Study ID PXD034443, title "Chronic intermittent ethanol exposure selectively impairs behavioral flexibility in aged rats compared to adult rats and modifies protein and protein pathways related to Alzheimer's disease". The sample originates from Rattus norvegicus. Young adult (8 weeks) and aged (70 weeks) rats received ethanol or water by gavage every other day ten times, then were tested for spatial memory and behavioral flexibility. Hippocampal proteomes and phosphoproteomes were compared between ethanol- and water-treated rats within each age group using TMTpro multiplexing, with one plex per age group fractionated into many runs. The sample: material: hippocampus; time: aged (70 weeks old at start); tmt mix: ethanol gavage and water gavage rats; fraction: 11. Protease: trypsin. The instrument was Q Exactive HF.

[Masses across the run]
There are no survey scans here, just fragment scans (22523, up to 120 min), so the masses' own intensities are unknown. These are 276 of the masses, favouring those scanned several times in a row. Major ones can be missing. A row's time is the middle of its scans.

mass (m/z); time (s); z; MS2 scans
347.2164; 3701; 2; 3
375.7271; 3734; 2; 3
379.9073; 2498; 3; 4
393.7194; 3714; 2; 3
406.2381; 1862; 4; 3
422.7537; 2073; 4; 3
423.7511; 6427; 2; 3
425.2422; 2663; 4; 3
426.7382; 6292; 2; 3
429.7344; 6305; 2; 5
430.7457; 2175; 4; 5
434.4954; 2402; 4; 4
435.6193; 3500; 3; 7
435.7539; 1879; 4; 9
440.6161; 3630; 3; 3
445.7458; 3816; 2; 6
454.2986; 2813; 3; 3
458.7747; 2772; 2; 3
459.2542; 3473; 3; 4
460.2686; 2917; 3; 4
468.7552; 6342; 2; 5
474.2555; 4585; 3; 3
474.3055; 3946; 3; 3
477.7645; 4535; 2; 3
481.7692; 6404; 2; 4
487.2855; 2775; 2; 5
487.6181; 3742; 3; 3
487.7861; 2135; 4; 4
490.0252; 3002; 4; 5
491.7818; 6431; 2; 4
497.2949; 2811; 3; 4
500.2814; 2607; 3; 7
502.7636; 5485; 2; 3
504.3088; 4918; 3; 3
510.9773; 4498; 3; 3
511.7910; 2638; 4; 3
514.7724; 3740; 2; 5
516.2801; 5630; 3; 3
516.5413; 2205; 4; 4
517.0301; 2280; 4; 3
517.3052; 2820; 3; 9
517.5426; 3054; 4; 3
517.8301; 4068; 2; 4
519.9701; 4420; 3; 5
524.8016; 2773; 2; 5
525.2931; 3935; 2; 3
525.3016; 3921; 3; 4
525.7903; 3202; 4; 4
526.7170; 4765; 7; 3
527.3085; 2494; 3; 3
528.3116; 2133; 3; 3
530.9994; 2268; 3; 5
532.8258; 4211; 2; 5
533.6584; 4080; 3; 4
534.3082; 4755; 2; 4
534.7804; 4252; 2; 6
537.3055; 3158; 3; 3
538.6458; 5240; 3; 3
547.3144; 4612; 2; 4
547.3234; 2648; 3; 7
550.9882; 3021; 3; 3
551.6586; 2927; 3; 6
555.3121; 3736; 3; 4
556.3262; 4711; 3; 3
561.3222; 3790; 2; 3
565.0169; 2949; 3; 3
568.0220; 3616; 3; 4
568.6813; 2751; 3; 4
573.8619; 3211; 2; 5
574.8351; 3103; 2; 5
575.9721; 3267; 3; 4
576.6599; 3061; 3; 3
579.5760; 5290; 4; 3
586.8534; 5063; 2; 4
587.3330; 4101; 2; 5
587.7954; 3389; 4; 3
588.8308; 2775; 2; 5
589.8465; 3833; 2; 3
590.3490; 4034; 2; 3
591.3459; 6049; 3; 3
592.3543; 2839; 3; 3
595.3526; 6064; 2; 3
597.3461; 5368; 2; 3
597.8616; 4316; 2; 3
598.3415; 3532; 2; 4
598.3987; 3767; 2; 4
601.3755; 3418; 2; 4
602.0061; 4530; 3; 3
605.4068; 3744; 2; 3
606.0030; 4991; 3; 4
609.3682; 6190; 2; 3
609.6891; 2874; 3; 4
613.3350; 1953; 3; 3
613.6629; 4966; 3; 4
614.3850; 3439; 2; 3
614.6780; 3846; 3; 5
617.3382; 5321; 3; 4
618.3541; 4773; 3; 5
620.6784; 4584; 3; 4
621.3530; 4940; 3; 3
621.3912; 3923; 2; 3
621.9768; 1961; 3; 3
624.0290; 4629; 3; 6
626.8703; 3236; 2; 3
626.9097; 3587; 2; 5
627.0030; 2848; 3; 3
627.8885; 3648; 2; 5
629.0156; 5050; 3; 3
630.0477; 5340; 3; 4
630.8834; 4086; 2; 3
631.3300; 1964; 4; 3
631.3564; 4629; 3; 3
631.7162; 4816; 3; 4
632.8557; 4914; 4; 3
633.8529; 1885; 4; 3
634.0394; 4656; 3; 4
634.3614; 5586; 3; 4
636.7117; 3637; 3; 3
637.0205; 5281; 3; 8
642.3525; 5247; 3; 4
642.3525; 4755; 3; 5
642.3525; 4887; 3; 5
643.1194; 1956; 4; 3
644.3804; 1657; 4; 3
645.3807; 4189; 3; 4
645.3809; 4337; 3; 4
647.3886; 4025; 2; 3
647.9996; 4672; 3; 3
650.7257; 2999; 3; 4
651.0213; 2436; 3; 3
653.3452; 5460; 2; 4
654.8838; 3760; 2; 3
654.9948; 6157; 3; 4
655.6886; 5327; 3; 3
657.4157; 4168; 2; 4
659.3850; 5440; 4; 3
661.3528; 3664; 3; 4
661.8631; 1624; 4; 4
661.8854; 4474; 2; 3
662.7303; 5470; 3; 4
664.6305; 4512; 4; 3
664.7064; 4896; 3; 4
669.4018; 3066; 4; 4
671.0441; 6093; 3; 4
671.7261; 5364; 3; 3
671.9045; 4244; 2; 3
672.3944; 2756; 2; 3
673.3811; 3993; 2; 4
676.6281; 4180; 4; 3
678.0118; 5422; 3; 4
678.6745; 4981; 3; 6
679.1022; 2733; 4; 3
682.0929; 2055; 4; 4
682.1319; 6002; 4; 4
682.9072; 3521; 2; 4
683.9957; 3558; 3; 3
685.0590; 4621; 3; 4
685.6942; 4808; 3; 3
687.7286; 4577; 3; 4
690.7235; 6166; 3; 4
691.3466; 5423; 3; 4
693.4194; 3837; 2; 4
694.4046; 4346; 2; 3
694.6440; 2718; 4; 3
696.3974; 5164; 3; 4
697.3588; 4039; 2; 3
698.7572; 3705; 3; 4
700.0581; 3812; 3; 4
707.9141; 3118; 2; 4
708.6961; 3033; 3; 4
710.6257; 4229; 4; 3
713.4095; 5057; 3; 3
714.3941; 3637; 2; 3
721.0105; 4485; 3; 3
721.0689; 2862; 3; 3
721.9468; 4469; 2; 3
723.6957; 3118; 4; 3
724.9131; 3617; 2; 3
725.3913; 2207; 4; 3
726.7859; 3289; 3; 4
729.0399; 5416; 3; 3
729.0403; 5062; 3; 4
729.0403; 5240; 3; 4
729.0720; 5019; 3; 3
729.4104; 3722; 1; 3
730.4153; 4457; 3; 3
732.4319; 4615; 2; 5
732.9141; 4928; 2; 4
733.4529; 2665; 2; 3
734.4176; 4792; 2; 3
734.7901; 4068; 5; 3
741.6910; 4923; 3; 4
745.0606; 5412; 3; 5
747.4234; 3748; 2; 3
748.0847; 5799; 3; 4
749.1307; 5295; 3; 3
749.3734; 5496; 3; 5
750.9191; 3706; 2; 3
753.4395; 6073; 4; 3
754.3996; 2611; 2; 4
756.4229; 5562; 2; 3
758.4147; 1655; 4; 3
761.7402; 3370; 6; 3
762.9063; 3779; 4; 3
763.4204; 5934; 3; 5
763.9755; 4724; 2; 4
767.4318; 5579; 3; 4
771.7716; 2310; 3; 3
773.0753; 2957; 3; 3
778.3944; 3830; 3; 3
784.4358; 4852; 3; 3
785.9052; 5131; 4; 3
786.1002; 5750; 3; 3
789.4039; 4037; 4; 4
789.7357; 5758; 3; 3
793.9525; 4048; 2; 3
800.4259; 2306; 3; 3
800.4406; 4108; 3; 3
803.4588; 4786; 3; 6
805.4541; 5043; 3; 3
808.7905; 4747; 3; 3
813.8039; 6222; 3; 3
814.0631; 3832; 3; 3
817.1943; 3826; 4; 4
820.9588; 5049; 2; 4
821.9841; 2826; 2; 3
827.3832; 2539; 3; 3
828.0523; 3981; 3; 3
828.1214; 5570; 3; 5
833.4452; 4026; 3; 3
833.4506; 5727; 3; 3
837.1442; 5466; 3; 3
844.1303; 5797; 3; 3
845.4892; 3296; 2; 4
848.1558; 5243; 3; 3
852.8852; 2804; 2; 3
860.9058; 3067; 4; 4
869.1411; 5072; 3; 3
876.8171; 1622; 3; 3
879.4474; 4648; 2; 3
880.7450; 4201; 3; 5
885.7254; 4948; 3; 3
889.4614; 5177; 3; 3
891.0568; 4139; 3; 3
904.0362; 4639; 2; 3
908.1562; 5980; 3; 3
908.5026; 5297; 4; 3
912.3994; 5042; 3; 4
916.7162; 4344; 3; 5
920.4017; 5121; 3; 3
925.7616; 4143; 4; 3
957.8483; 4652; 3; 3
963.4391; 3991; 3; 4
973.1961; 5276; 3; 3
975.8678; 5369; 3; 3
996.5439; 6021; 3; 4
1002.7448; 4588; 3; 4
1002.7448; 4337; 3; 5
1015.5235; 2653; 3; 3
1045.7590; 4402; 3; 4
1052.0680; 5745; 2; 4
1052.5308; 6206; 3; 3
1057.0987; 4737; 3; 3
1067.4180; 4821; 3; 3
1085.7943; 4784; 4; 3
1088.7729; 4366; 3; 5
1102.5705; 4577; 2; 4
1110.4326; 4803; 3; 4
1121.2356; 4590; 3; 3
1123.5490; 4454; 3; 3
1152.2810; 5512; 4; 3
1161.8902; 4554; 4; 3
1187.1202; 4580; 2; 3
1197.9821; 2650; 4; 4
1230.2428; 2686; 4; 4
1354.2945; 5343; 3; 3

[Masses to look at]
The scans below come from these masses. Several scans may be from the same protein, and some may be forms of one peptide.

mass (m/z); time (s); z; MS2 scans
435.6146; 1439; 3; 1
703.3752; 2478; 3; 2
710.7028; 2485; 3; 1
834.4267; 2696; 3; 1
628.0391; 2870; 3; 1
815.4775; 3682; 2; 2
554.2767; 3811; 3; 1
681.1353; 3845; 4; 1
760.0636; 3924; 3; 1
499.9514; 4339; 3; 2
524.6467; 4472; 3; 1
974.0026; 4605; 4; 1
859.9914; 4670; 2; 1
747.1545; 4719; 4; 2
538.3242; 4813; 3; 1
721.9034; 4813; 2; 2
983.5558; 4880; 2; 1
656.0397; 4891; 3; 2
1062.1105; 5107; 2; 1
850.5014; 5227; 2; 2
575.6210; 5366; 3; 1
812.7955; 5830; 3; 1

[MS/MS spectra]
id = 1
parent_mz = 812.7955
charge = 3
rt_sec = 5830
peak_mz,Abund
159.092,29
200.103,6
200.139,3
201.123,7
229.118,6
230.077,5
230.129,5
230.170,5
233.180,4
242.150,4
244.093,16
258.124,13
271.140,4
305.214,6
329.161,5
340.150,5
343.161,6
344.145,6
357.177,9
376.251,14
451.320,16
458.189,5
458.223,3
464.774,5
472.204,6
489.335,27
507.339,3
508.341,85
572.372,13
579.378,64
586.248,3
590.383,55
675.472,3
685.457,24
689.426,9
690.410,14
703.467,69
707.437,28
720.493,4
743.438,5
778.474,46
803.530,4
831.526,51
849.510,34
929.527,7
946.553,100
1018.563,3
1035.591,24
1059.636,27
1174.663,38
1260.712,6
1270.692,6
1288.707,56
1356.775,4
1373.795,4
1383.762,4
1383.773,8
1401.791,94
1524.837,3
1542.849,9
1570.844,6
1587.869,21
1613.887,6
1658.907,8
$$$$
Possible peptides:
1) (tmtpro)-ALTLQDLDNIWAAQAGK(tmtpro) (99%)
Matched peaks: 159.092 [imm. W] | 200.103 [internal AQ] | 201.123 [internal DL-CO] | 229.118 [internal DL] | 230.077 [internal DN] | 230.129 [internal WA-CO] | 242.150 [internal LQ] | 244.093 [internal QD] | 258.124 [internal WA] | 271.140 [internal AAQ] | 305.214 [tag ion] | 329.161 [internal WAA] | 343.161 [internal LDN] | 344.145 [internal DLD] | 357.177 [internal LQD] | 376.251 [b1] | 451.320 [y1] | 458.189 [internal DLDN] | 458.223 [internal TLQD] | 472.204 [internal QDLD] | 489.335 [b2] | 508.341 [y2] | 572.372 [b3-H2O] | 579.378 [y3] | 590.383 [b3] | 675.472 [a4] | 685.457 [b4-H2O] | 689.426 [y4-H2O] | 690.410 [y4-NH3] | 703.467 [b4] | 707.437 [y4] | 778.474 [y5] | 803.530 [a5] | 831.526 [b5] | 849.510 [y6] | 929.527 [b6-NH3] | 946.553 [b6] | 1018.563 [y7-NH3] | 1035.591 [y7] | 1059.636 [b7] | 1174.663 [b8] | 1260.712 [a9] | 1270.692 [b9-H2O] | 1288.707 [b9] | 1373.795 [a10] | 1383.773 [b10-H2O] | 1401.791 [b10] | 1570.844 [b11-NH3] | 1587.869 [b11] | 1658.907 [b12]

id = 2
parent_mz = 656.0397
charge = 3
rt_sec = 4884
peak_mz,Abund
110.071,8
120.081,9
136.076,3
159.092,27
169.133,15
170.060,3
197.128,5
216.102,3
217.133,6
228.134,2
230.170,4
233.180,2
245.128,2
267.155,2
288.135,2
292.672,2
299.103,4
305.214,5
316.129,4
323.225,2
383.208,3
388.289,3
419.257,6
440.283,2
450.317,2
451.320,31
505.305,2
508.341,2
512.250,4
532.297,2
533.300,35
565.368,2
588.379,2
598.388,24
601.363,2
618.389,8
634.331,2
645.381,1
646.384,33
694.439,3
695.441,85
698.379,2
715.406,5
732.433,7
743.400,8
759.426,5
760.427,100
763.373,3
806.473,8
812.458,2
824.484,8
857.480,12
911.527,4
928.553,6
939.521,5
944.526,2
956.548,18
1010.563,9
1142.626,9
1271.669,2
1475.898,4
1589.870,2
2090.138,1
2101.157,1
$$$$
Possible peptides:
1) (tmtpro)-NNLNPVWEPFK(tmtpro) (99%)
Matched peaks: 120.081 [imm. F] | 159.092 [imm. W] | 169.133 [internal PV-CO] | 197.128 [internal PV] | 217.133 [internal PF-CO] | 228.134 [internal NL] | 245.128 [internal PF] | 288.135 [internal WE-CO] | 305.214 [tag ion] | 316.129 [internal WE] | 383.208 [internal PVW] | 419.257 [b1] | 451.320 [y1] | 505.305 [a2] | 512.250 [internal PVWE] | 533.300 [b2] | 598.388 [y2] | 618.389 [a3] | 646.384 [b3] | 695.441 [y3] | 732.433 [a4] | 743.400 [b4-NH3] | 760.427 [b4] | 806.473 [y4-H2O] | 824.484 [y4] | 857.480 [b5] | 928.553 [a6] | 939.521 [b6-NH3] | 956.548 [b6] | 1010.563 [y5] | 1142.626 [b7] | 1271.669 [b8]

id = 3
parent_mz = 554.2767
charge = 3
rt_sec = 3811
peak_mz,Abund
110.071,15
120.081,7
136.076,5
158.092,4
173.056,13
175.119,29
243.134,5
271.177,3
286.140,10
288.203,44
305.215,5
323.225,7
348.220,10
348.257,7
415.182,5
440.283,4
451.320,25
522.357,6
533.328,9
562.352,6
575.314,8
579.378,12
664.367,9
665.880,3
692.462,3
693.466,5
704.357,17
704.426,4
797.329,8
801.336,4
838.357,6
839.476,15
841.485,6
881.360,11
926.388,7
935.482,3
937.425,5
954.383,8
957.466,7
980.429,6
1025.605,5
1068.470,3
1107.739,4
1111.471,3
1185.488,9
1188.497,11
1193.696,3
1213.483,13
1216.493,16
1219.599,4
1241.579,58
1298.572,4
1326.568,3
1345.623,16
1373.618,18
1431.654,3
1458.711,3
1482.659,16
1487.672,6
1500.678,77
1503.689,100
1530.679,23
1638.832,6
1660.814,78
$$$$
Possible peptides:
1) (tmtpro)-DLMVGDEASELR with a sodium ion in place of a proton (+21.982 Da); the site is not settled (90%)
Matched peaks: 158.092 [y1-NH3] | 175.119 [y1] | 271.177 [y2-NH3] | 288.203 [y2] | 305.215 [tag ion] | 533.328 [b2] | 575.314 [y5] | 664.367 [b3] | 704.357 [y6] | 881.360 [y8-NH3] | 957.466 [b6] | 980.429 [y9-NH3] | 1111.471 [y10-NH3] | 1241.579 [y11] | 1345.623 [a10] | 1373.618 [b10] | 1660.814 [p]

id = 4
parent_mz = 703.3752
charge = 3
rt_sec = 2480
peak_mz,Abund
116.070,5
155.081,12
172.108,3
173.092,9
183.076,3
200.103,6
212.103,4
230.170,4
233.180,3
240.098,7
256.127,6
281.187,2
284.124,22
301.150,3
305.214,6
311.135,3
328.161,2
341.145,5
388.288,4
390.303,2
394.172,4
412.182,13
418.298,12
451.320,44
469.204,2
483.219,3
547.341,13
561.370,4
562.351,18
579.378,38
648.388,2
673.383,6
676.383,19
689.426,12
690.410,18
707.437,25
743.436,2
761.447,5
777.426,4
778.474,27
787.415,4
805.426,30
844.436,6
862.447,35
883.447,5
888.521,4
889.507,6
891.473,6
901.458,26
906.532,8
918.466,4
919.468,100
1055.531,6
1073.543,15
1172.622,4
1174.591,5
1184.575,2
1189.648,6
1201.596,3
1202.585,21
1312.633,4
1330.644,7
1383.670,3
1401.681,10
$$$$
Possible peptides:
1) (tmtpro)-LEEEGGPGEQAQQK(tmtpro) (99%)
Matched peaks: 155.081 [internal GP] | 172.108 [internal QA-CO] | 200.103 [internal QA] | 212.103 [internal GGP] | 284.124 [internal PGE] | 305.214 [tag ion] | 328.161 [internal QAQ] | 341.145 [internal EGGP] | 390.303 [a1] | 412.182 [internal PGEQ] | 418.298 [b1] | 451.320 [y1] | 483.219 [internal PGEQA] | 547.341 [b2] | 561.370 [y2-H2O] | 562.351 [y2-NH3] | 579.378 [y2] | 648.388 [a3] | 676.383 [b3] | 689.426 [y3-H2O] | 690.410 [y3-NH3] | 707.437 [y3] | 761.447 [y4-NH3] | 777.426 [a4] | 778.474 [y4] | 787.415 [b4-H2O] | 805.426 [b4] | 844.436 [b5-H2O] | 862.447 [b5] | 889.507 [y5-NH3] | 891.473 [a6] | 901.458 [b6-H2O] | 906.532 [y5] | 919.468 [b6] | 1055.531 [b8-H2O] | 1073.543 [b8] | 1172.622 [y8-NH3] | 1174.591 [a9] | 1184.575 [b9-H2O] | 1189.648 [y8] | 1202.585 [b9] | 1312.633 [b10-H2O] | 1330.644 [b10] | 1383.670 [b11-H2O] | 1401.681 [b11]

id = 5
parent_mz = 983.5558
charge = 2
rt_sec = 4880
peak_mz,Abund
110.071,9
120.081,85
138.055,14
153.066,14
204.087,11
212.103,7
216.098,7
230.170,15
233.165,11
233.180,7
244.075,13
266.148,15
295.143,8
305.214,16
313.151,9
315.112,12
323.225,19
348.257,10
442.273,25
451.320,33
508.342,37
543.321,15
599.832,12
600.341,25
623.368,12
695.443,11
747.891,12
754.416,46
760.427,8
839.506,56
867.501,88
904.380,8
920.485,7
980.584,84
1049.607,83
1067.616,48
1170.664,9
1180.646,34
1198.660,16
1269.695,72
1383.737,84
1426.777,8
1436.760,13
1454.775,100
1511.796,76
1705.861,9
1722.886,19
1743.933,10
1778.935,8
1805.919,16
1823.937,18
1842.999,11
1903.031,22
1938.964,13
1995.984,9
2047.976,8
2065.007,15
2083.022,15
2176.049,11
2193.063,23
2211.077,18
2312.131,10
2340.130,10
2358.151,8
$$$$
Same neutral mass as scan 2, in a different charge state and at about the same time. The peaks in common include that scan's b4, y1 and y3.
Possible peptides:
1) (tmtpro)-NNLNPVWEPFK(tmtpro) (90%)
Matched peaks: 120.081 [imm. F] | 305.214 [tag ion] | 451.320 [y1] | 695.443 [y3] | 760.427 [b4]

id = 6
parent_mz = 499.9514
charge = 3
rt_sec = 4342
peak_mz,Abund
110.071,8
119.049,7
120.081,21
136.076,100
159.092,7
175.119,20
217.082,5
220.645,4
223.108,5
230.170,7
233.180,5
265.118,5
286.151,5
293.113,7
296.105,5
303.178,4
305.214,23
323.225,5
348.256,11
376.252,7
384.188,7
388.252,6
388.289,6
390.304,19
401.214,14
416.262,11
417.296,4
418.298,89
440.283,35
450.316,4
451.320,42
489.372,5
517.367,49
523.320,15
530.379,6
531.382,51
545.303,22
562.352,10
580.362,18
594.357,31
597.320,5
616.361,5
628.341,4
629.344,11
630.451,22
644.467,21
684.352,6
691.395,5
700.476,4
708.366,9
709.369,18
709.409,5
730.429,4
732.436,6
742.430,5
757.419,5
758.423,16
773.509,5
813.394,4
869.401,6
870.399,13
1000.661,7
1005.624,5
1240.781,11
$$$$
Possible peptides:
1) (tmtpro)-LVLC(cam)YEIQR (99%)
Matched peaks: 136.076 [imm. Y] | 175.119 [y1] | 286.151 [y2-NH3] | 303.178 [y2] | 305.214 [tag ion] | 390.304 [a1] | 416.262 [y3] | 418.298 [b1] | 489.372 [a2] | 517.367 [b2] | 545.303 [y4] | 630.451 [b3] | 708.366 [y5]
Another precursor seems to contribute: (tmtpro)-AFAYLQVPER (3+), giving 401.214 [y3] | 523.320 [b2] | 594.357 [b3] | 628.341 [y5] | 757.419 [b4]

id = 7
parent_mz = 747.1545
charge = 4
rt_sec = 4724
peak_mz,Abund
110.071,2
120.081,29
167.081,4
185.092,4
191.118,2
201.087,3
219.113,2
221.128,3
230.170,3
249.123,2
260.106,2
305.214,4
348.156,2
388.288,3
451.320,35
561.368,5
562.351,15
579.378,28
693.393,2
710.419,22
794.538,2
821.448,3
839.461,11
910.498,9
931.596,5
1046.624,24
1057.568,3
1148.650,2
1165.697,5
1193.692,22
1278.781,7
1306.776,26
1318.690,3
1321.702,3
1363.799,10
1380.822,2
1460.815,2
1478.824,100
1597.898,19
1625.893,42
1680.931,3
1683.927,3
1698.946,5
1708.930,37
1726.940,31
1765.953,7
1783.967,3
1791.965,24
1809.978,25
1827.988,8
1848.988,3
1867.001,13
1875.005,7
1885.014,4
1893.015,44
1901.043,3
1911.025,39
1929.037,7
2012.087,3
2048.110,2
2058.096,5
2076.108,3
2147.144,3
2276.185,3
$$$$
Possible peptides:
1) (tmtpro)-GK(tmtpro)HDFIGDFTTTFAEMQK(tmtpro) (99%)
Matched peaks: 110.071 [imm. H] | 120.081 [imm. F] | 191.118 [internal FA-CO] | 201.087 [internal AE] | 219.113 [internal FA] | 221.128 [internal FT-CO] | 249.123 [internal FT] | 260.106 [internal MQ] | 305.214 [tag ion] | 348.156 [internal FAE] | 451.320 [y1] | 561.368 [y2-H2O] | 562.351 [y2-NH3] | 579.378 [y2] | 693.393 [y3-NH3] | 710.419 [y3] | 794.538 [b2] | 821.448 [y4-H2O] | 839.461 [y4] | 910.498 [y5] | 931.596 [b3] | 1046.624 [b4] | 1057.568 [y6] | 1165.697 [a5] | 1193.692 [b5] | 1278.781 [a6] | 1306.776 [b6] | 1363.799 [b7] | 1460.815 [b8-H2O] | 1478.824 [b8] | 1597.898 [a9] | 1625.893 [b9] | 1698.946 [a10] | 1708.930 [b10-H2O] | 1726.940 [b10] | 1809.978 [b11-H2O] | 1827.988 [b11] | 1901.043 [a12] | 1911.025 [b12-H2O] | 1929.037 [b12] | 2048.110 [a13] | 2058.096 [b13-H2O] | 2076.108 [b13] | 2147.144 [b14] | 2276.185 [b15]

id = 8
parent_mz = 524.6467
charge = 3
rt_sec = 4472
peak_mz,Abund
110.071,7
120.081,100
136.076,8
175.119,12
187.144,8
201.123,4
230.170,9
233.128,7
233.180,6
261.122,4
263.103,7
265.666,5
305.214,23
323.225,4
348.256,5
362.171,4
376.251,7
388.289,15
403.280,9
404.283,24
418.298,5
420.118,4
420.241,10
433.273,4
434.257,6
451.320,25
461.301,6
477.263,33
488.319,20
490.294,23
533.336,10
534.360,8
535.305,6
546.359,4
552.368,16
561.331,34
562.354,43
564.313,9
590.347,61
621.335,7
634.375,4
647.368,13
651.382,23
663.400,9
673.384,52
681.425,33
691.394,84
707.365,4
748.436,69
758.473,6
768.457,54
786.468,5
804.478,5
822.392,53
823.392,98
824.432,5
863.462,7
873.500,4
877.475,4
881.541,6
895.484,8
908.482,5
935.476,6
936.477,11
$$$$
Possible peptides:
1) (tmtpro)-DGLTIS(-h2o)FTK(tmtpro) (55%)
2) (tmtpro)-DGLTISFT(-h2o)K(tmtpro) (20%)
Matched peaks for the first candidate: 120.081 [imm. F] | 305.214 [tag ion] | 420.241 [b1] | 451.320 [y1] | 477.263 [b2] | 534.360 [y2-H2O] | 552.368 [y2] | 562.354 [a3] | 590.347 [b3] | 663.400 [a4] | 673.384 [b4-H2O] | 681.425 [y3-H2O] | 691.394 [b4] | 768.457 [y4] | 786.468 [b5-H2O] | 804.478 [b5] | 873.500 [b6] | 881.541 [y5]

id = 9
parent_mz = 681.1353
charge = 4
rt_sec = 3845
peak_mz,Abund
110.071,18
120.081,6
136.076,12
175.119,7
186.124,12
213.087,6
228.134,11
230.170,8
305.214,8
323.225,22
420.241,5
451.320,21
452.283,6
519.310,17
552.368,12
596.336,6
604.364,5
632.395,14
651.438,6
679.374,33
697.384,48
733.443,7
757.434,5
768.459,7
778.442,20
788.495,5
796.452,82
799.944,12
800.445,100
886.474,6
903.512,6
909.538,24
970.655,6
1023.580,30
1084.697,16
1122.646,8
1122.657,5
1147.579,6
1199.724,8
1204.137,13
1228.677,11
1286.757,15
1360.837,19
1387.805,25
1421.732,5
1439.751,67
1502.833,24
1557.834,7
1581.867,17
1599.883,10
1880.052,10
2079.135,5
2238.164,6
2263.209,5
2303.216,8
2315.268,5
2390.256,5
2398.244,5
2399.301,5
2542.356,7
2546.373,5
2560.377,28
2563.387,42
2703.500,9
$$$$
Possible peptides:
1) (tmtpro)-FSGTVLNVPDTSDNSK(tmtpro)K(tmtpro) (99%)
Matched peaks: 120.081 [imm. F] | 213.087 [internal PD] | 228.134 [internal LN] | 305.214 [tag ion] | 451.320 [y1] | 452.283 [b1] | 596.336 [b3] | 679.374 [b4-H2O] | 697.384 [b4] | 768.459 [a5] | 778.442 [b5-H2O] | 796.452 [b5] | 800.445 [y9 2+] | 909.538 [b6] | 970.655 [y3] | 1023.580 [b7] | 1084.697 [y4] | 1122.646 [b8] | 1199.724 [y5] | 1286.757 [y6] | 1387.805 [y7] | 1502.833 [y8] | 1581.867 [y9-H2O] | 1599.883 [y9]

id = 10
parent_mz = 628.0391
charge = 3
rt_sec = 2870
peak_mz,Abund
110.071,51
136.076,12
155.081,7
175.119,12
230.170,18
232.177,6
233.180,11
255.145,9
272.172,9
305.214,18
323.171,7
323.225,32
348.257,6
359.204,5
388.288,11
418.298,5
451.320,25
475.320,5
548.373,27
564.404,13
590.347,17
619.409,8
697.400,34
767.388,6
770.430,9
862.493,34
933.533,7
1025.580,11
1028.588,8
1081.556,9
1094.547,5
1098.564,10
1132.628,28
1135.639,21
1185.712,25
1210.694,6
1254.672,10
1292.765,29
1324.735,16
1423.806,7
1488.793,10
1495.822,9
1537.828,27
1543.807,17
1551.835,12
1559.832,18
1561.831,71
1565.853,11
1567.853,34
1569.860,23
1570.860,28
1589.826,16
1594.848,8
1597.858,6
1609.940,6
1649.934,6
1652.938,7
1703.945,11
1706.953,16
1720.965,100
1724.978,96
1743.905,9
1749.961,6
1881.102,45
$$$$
Possible peptides:
1) (tmtpro)-GLDYK(tmtpro)PIQSPR (90%)
Matched peaks: 136.076 [imm. Y] | 175.119 [y1] | 255.145 [y2-NH3] | 272.172 [y2] | 305.214 [tag ion] | 359.204 [y3] | 475.320 [b2] | 590.347 [b3] | 697.400 [y6] | 1185.712 [b5] | 1292.765 [y8]

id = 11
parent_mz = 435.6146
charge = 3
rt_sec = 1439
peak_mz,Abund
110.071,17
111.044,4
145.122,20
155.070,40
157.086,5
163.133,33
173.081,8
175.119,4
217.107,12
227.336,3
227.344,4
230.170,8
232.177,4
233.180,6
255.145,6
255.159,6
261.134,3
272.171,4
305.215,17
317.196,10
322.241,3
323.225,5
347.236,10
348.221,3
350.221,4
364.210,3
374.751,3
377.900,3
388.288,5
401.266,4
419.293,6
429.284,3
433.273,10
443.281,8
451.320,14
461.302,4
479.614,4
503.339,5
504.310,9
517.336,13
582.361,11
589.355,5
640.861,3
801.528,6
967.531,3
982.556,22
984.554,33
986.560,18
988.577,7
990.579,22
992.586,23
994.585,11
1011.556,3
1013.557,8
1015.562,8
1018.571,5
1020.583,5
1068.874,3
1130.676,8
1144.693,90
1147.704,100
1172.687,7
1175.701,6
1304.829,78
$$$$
Possible peptides: no reliable match

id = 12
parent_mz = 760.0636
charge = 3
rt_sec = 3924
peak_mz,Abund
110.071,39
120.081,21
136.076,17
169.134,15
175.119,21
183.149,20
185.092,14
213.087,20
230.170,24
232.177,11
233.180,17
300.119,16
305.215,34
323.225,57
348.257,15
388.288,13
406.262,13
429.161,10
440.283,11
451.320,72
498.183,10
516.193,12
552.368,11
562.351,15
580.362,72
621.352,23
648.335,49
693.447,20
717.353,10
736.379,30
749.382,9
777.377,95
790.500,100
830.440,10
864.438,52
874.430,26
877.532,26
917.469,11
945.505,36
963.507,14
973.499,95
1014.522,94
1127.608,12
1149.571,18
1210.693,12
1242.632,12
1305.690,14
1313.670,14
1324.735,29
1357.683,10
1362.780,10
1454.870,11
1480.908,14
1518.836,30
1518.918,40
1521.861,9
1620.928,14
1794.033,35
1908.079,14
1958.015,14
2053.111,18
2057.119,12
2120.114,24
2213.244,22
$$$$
Possible peptides:
1) (tmtpro)-TSQDQVADLPSLQGEVER as its M+2 isotope (99%)
Matched peaks: 175.119 [y1] | 305.215 [tag ion] | 406.262 [b1] | 621.352 [b3] | 648.335 [y12-H2O 2+] | 717.353 [y6] | 736.379 [b4] | 830.440 [y7] | 864.438 [b5] | 917.469 [y8] | 945.505 [b6-H2O] | 963.507 [b6] | 1014.522 [y9] | 1127.608 [y10] | 1149.571 [b8] | 1242.632 [y11] | 1313.670 [y12]

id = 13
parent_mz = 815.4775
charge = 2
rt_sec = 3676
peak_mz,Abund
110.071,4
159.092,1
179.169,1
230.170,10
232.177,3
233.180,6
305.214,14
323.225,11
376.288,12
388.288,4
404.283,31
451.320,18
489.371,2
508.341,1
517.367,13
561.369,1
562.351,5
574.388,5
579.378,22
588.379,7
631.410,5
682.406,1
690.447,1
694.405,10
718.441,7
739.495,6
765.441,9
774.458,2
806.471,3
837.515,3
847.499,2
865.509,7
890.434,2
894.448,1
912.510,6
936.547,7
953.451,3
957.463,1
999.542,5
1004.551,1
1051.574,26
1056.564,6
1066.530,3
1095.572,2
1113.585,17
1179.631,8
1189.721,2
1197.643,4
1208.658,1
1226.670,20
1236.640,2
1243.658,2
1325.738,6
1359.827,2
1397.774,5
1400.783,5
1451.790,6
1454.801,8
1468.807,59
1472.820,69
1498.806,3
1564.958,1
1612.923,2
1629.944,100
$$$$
Possible peptides:
1) (tmtpro)-VLGGSFADQK(tmtpro) (99%)
Matched peaks: 305.214 [tag ion] | 376.288 [a1] | 404.283 [b1] | 451.320 [y1] | 489.371 [a2] | 517.367 [b2] | 561.369 [y2-H2O] | 562.351 [y2-NH3] | 574.388 [b3] | 579.378 [y2] | 631.410 [b4] | 690.447 [a5] | 694.405 [y3] | 718.441 [b5] | 765.441 [y4] | 806.471 [p-H2O 2+] | 837.515 [a6] | 847.499 [b6-H2O] | 865.509 [b6] | 912.510 [y5] | 936.547 [b7] | 999.542 [y6] | 1051.574 [b8] | 1056.564 [y7] | 1095.572 [y8-H2O] | 1113.585 [y8] | 1179.631 [b9] | 1208.658 [y9-H2O] | 1226.670 [y9] | 1629.944 [p]

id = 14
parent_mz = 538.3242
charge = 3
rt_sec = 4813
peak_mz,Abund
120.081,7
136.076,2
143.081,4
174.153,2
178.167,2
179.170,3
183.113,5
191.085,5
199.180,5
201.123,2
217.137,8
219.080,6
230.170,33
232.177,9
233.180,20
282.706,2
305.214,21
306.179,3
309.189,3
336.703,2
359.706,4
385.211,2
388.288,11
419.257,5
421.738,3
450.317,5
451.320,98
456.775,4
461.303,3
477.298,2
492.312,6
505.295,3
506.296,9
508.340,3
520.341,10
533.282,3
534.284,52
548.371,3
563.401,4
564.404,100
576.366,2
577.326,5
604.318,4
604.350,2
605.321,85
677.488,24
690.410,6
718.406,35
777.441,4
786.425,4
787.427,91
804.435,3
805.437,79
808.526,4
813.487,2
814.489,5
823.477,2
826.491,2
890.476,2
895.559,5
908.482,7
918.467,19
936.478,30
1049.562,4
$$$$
Possible peptides:
1) (tmtpro)-NDALSMIIK(tmtpro) (55%)
2) (tmtpro)-NDAISMIIK(tmtpro) (45%)
Matched peaks for the first candidate: 183.113 [internal LS-H2O] | 191.085 [internal SM-CO] | 201.123 [internal LS] | 219.080 [internal SM] | 282.706 [y2 2+] | 305.214 [tag ion] | 419.257 [b1] | 451.320 [y1] | 534.284 [b2] | 564.404 [y2] | 577.326 [a3] | 605.321 [b3] | 677.488 [y3] | 690.410 [a4] | 718.406 [b4] | 777.441 [a5] | 787.427 [b5-H2O] | 805.437 [b5] | 808.526 [y4] | 895.559 [y5] | 908.482 [a6] | 918.467 [b6-H2O] | 936.478 [b6] | 1049.562 [b7]

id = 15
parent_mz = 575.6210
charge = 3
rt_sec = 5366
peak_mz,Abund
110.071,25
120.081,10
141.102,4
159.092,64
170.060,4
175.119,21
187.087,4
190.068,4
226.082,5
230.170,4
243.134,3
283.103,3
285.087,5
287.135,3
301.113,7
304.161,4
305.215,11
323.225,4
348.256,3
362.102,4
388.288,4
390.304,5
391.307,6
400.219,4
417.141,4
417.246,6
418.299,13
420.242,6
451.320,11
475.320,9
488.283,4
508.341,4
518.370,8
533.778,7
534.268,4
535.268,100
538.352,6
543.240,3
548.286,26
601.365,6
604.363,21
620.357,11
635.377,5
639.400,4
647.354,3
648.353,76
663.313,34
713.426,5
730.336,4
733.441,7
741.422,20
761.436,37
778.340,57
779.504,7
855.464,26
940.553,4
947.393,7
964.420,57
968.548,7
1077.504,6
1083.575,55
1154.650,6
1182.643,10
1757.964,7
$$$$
Possible peptides:
1) (tmtpro)-DDILWDDMLER (99%)
Matched peaks: 159.092 [imm. W] | 175.119 [y1] | 243.134 [internal LE] | 287.135 [y2-NH3] | 304.161 [y2] | 305.215 [tag ion] | 362.102 [internal DDM] | 400.219 [y3-NH3] | 417.141 [internal WDD] | 417.246 [y3] | 420.242 [b1] | 535.268 [b2] | 548.286 [y4] | 620.357 [a3] | 648.353 [b3] | 663.313 [y5] | 733.441 [a4] | 761.436 [b4] | 778.340 [y6] | 947.393 [y7-NH3] | 964.420 [y7] | 1077.504 [y8]

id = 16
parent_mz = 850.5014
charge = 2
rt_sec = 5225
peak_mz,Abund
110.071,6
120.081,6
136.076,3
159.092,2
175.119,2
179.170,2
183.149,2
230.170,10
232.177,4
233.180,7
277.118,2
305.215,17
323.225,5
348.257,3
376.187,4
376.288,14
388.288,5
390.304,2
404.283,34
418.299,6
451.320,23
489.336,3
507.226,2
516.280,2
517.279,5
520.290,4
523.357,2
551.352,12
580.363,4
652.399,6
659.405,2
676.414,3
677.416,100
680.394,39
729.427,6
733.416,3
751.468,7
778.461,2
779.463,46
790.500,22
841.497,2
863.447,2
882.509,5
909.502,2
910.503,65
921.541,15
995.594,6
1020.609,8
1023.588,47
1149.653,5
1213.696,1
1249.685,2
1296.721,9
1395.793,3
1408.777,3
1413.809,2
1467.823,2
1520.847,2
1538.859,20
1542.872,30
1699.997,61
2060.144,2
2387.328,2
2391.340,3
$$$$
Possible peptides:
1) (tmtpro)-VFEVMLPEK(tmtpro) (99%)
Matched peaks: 120.081 [imm. F] | 277.118 [internal FE] | 305.215 [tag ion] | 376.187 [internal FEV] | 376.288 [a1] | 404.283 [b1] | 451.320 [y1] | 507.226 [internal FEVM] | 523.357 [a2] | 551.352 [b2] | 580.363 [y2] | 652.399 [a3] | 659.405 [y3-H2O] | 677.416 [y3] | 680.394 [b3] | 751.468 [a4] | 779.463 [b4] | 790.500 [y4] | 841.497 [p-H2O 2+] | 882.509 [a5] | 910.503 [b5] | 921.541 [y5] | 995.594 [a6] | 1020.609 [y6] | 1023.588 [b6] | 1149.653 [y7] | 1249.685 [b8] | 1296.721 [y8] | 1699.997 [p]

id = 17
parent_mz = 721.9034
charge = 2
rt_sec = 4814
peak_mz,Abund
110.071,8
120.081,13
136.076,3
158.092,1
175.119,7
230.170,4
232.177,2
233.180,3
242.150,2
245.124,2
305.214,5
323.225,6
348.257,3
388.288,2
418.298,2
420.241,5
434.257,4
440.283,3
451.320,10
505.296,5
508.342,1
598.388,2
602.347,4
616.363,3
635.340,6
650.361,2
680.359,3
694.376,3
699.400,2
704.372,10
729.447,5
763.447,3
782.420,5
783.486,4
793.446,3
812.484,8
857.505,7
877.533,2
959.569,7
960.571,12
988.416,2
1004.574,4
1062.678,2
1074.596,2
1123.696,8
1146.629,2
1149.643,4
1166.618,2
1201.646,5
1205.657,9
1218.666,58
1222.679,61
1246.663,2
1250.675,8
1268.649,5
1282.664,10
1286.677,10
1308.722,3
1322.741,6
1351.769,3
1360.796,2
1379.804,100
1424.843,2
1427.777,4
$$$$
Possible peptides:
1) (tmtpro)-DM(ox)ILQFISR (90%)
Matched peaks: 120.081 [imm. F] | 158.092 [y1-NH3] | 175.119 [y1] | 245.124 [y2-NH3] | 305.214 [tag ion] | 420.241 [b1] | 616.363 [b3-CH4SO] | 650.361 [y5] | 680.359 [b3] | 729.447 [b4-CH4SO] | 763.447 [y6] | 793.446 [b4] | 857.505 [b5-CH4SO] | 959.569 [y8-CH4SO] | 1004.574 [b6-CH4SO] | 1250.675 [b8-H2O]

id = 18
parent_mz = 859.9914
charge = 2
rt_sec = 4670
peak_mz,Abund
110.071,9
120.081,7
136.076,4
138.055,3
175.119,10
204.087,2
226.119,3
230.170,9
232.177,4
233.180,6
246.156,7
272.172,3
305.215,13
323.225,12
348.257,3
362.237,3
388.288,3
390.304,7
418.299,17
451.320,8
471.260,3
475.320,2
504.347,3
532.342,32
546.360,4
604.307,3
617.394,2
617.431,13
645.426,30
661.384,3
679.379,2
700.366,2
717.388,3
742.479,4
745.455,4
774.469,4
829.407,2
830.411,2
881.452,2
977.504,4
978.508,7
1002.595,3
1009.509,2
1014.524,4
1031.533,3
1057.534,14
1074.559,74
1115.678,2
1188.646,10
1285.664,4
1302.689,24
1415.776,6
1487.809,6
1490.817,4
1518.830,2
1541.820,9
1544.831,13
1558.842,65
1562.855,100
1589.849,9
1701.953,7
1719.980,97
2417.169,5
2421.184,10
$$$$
Possible peptides:
1) (tmtpro)-LNLPPYLTQEAR (99%)
Matched peaks: 136.076 [imm. Y] | 175.119 [y1] | 246.156 [y2] | 305.215 [tag ion] | 390.304 [a1] | 418.299 [b1] | 471.260 [internal LPPY] | 504.347 [a2] | 532.342 [b2] | 604.307 [y5] | 617.431 [a3] | 645.426 [b3] | 700.366 [y6-NH3] | 717.388 [y6] | 742.479 [b4] | 977.504 [y8] | 1002.595 [b6] | 1057.534 [y9-NH3] | 1074.559 [y9] | 1115.678 [b7]

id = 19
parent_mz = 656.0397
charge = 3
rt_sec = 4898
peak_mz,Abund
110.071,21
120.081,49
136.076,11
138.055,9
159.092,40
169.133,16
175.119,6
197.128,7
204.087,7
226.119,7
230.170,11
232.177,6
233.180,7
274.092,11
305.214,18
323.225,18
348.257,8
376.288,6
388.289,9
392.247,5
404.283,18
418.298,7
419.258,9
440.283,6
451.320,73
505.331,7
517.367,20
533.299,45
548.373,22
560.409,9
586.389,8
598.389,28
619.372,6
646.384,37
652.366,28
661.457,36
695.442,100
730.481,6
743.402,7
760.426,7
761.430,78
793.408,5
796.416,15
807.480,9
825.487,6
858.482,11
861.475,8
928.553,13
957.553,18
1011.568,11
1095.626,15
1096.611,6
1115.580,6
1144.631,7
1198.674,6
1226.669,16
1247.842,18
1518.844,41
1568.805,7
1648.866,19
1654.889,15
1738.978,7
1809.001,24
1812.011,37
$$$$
The same precursor as scan 2 and at about the same time. Recurring here: scan 2's b1, b2, b3, b4, y1, y2 and y3.
Possible peptides:
1) (tmtpro)-NNLNPVWEPFK(tmtpro) (99%)
Matched peaks: 120.081 [imm. F] | 159.092 [imm. W] | 305.214 [tag ion] | 419.258 [b1] | 451.320 [y1] | 533.299 [b2] | 598.389 [y2] | 646.384 [b3] | 695.442 [y3] | 743.402 [b4-NH3] | 760.426 [b4]

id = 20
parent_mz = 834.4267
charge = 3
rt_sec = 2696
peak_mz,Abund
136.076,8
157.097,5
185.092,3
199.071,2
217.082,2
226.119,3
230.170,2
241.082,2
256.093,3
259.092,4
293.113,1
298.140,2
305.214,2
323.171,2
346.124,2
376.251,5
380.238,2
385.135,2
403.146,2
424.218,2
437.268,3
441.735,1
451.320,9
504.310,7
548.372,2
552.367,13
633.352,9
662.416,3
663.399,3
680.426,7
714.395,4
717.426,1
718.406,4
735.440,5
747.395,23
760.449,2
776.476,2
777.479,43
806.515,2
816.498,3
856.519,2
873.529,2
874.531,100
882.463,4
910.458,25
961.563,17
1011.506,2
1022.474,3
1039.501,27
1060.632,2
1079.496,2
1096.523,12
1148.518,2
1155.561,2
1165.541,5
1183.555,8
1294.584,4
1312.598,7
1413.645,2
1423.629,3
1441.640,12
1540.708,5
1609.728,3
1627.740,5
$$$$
Possible peptides:
1) (tmtpro)-AQENYEGSEEVSPPQTK(tmtpro) (99%)
Matched peaks: 136.076 [imm. Y] | 157.097 [internal SP-CO] | 185.092 [internal SP] | 199.071 [internal SE-H2O] | 217.082 [internal SE] | 226.119 [internal PQ] | 241.082 [internal EE-H2O] | 259.092 [internal EE] | 293.113 [internal YE] | 305.214 [tag ion] | 323.171 [internal PPQ] | 346.124 [internal SEE] | 376.251 [b1] | 380.238 [y4-H2O 2+] | 403.146 [internal EGSE] | 424.218 [internal PPQT] | 451.320 [y1] | 504.310 [b2] | 552.367 [y2] | 633.352 [b3] | 662.416 [y3-H2O] | 663.399 [y3-NH3] | 680.426 [y3] | 747.395 [b4] | 760.449 [y4-NH3] | 777.479 [y4] | 856.519 [y5-H2O] | 874.531 [y5] | 882.463 [a5] | 910.458 [b5] | 961.563 [y6] | 1011.506 [a6] | 1022.474 [b6-NH3] | 1039.501 [b6] | 1060.632 [y7] | 1079.496 [b7-NH3] | 1096.523 [b7] | 1155.561 [a8] | 1165.541 [b8-H2O] | 1183.555 [b8] | 1294.584 [b9-H2O] | 1312.598 [b9] | 1413.645 [a10] | 1423.629 [b10-H2O] | 1441.640 [b10] | 1540.708 [b11] | 1609.728 [b12-H2O] | 1627.740 [b12]

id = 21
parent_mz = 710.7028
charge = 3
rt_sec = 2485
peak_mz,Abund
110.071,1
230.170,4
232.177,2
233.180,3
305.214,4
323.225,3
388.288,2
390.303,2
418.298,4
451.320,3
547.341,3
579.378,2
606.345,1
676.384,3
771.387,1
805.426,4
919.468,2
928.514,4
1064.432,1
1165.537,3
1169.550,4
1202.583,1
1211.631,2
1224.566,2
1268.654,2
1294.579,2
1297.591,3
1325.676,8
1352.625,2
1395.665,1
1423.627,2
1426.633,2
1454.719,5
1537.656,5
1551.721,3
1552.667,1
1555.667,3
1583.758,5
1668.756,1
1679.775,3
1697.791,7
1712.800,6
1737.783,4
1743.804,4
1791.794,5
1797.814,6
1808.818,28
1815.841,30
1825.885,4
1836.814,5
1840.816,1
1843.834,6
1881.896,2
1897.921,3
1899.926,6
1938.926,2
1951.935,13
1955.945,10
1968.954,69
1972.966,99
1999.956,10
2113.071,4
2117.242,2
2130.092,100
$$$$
Possible peptides:
1) (tmtpro)-LEEEGGPGEQAQQK(tmtpro) with a sodium ion in place of a proton (+21.982 Da); the site is not settled (40%)
Matched peaks: 305.214 [tag ion] | 390.303 [a1] | 418.298 [b1] | 451.320 [y1] | 547.341 [b2] | 579.378 [y2] | 676.384 [b3] | 805.426 [b4] | 919.468 [b6] | 1211.631 [y8] | 1224.566 [b9] | 1268.654 [y9] | 1325.676 [y10] | 1352.625 [b10] | 1454.719 [y11] | 1551.721 [b12] | 1583.758 [y12] | 1679.775 [b13] | 1712.800 [y13] | 2130.092 [p]

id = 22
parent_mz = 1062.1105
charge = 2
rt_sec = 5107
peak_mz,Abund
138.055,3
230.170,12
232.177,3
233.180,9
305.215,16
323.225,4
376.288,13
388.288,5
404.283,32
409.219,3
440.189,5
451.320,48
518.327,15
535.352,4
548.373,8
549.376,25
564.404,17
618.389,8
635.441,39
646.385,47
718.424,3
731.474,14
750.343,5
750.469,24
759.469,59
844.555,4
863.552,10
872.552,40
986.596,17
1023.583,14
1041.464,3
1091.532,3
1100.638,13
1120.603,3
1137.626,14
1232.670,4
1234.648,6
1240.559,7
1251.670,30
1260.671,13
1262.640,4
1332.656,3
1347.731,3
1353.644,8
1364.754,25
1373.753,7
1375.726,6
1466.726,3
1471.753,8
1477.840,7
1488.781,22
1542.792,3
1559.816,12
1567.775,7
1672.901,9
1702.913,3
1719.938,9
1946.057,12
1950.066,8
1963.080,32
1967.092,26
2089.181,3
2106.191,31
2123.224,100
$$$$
Possible peptides:
1) (tmtpro)-VNQIINNC(cam)IDALK(tmtpro) (99%)
Matched peaks: 305.215 [tag ion] | 376.288 [a1] | 404.283 [b1] | 451.320 [y1] | 518.327 [b2] | 564.404 [y2] | 618.389 [a3] | 635.441 [y3] | 646.385 [b3] | 731.474 [a4] | 750.469 [y4] | 759.469 [b4] | 844.555 [a5] | 863.552 [y5] | 872.552 [b5] | 986.596 [b6] | 1023.583 [y6] | 1100.638 [b7] | 1120.603 [y7-NH3] | 1137.626 [y7] | 1232.670 [a8] | 1234.648 [y8-NH3] | 1251.670 [y8] | 1260.671 [b8] | 1347.731 [y9-NH3] | 1364.754 [y9] | 1373.753 [b9] | 1471.753 [b10-NH3] | 1477.840 [y10] | 1488.781 [b10] | 1542.792 [b11-NH3] | 1559.816 [b11] | 1672.901 [b12] | 1702.913 [y12-NH3] | 1719.938 [y12] | 2123.224 [p]

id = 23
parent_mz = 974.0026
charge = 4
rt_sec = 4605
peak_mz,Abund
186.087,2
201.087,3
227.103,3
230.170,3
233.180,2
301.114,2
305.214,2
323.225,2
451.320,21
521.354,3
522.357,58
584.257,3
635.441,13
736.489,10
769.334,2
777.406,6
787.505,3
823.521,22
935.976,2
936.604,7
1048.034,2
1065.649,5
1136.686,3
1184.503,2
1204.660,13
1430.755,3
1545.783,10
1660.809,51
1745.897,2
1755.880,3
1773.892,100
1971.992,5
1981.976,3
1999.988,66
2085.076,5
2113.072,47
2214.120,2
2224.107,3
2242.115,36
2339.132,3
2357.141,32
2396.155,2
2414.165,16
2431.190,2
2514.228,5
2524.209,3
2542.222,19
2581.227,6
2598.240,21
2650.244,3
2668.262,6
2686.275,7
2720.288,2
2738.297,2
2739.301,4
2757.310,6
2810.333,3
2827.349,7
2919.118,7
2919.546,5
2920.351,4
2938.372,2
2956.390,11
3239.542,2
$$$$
Possible peptides:
1) (tmtpro)-TGAAGDSLARPEDDLPEIEN(deam)GQGSAAEISTIAK(tmtpro) (98%)
Matched peaks: 186.087 [internal GQ] | 201.087 [internal AE] | 227.103 [internal PE] | 301.114 [internal N(deam)GQ] | 305.214 [tag ion] | 451.320 [y1] | 522.357 [y2] | 584.257 [internal PEIEN(deam)] | 635.441 [y3] | 736.489 [y4] | 777.406 [b6] | 823.521 [y5] | 935.976 [b16 2+] | 936.604 [y6] | 1048.034 [b18-H2O 2+] | 1065.649 [y7] | 1136.686 [y8] | 1204.660 [b10] | 1430.755 [b12] | 1545.783 [b13] | 1660.809 [b14] | 1745.897 [a15] | 1755.880 [b15-H2O] | 1773.892 [b15] | 1971.992 [a17] | 1981.976 [b17-H2O] | 1999.988 [b17] | 2085.076 [a18] | 2113.072 [b18] | 2214.120 [a19] | 2224.107 [b19-H2O] | 2242.115 [b19] | 2339.132 [b20-H2O] | 2357.141 [b20] | 2396.155 [b21-H2O] | 2414.165 [b21] | 2514.228 [a22] | 2524.209 [b22-H2O] | 2542.222 [b22] | 2581.227 [b23-H2O] | 2668.262 [b24-H2O] | 2686.275 [b24] | 2739.301 [b25-H2O] | 2757.310 [b25] | 2810.333 [b26-H2O]

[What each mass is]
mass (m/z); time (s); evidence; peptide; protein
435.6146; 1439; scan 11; unknown; -
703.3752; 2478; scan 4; (tmtpro)-LEEEGGPGEQAQQK(tmtpro); Tceal5
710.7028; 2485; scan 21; (tmtpro)-LEEEGGPGEQAQQK(tmtpro) + a sodium ion in place of a proton (+21.982 Da) (site open) (only a guess); Tceal5, if the peptide is right
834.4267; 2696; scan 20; (tmtpro)-AQENYEGSEEVSPPQTK(tmtpro); Usp9x
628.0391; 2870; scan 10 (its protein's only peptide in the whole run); (tmtpro)-GLDYK(tmtpro)PIQSPR; RCG51764, isoform CRA_e (A6K3C3) (rests on one peptide)
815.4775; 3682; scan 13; (tmtpro)-VLGGSFADQK(tmtpro); Usp9x
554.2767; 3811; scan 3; (tmtpro)-DLMVGDEASELR with a sodium ion in place of a proton (+21.982 Da) (unlocalised); Actr2
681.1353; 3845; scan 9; (tmtpro)-FSGTVLNVPDTSDNSK(tmtpro)K(tmtpro); Cdc42bpb
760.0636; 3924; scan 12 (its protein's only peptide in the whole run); (tmtpro)-TSQDQVADLPSLQGEVER as its M+2 isotope; Syne2 (rests on one peptide)
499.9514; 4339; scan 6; (tmtpro)-LVLC(cam)YEIQR; Cdc42bpb
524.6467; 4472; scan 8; (tmtpro)-DGLTIS(-h2o)FTK(tmtpro) (uncertain); Usp9x, if the peptide is right
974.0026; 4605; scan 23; (tmtpro)-TGAAGDSLARPEDDLPEIEN(deam)GQGSAAEISTIAK(tmtpro); Elfn2
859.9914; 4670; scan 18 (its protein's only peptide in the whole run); (tmtpro)-LNLPPYLTQEAR; Rps6kb1 (rests on one peptide)
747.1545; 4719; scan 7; (tmtpro)-GK(tmtpro)HDFIGDFTTTFAEMQK(tmtpro); Cpne7
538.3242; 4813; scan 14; (tmtpro)-NDALSMIIK(tmtpro) (I or L uncertain); Usp9x
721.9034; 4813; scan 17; (tmtpro)-DM(ox)ILQFISR; Dnm2
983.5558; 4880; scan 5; (tmtpro)-NNLNPVWEPFK(tmtpro); Cpne7
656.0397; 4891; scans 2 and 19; (tmtpro)-NNLNPVWEPFK(tmtpro); Cpne7
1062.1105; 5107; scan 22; (tmtpro)-VNQIINNC(cam)IDALK(tmtpro); Elfn2
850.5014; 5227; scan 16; (tmtpro)-VFEVMLPEK(tmtpro); Sacs
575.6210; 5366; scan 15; (tmtpro)-DDILWDDMLER; Sacs
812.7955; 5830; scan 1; (tmtpro)-ALTLQDLDNIWAAQAGK(tmtpro); Usp9x

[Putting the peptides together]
- Scans 1, 13, 14 and 20: 4 peptides of ubiquitinyl hydrolase 1 (Usp9x, A0A0G2K2C7). These scans cover residues 304-312, 425-441, 1718-1727 and 2541-2557 of its 2559 residues. Scan 8 may belong here too.
- Scans 2, 5, 7 and 19: 2 peptides of Copine-7 (Cpne7, H1UBN0). These scans cover residues 199-209 and 235-252 of its 556 residues.
- Scans 6 and 9: 2 peptides of Serine/threonine-protein kinase MRCK beta (Cdc42bpb, Q7TT49). These scans cover residues 1353-1361 and 1531-1547 of its 1713 residues.
- Scans 15 and 16: 2 peptides of Sacsin (Sacs, D4A1D3). These scans cover residues 2166-2176 and 3557-3565 of its 4590 residues.
- Scans 22 and 23: 2 peptides of RCG59981 (Elfn2, A6HSL8). These scans cover residues 507-539 and 544-556 of its 881 residues.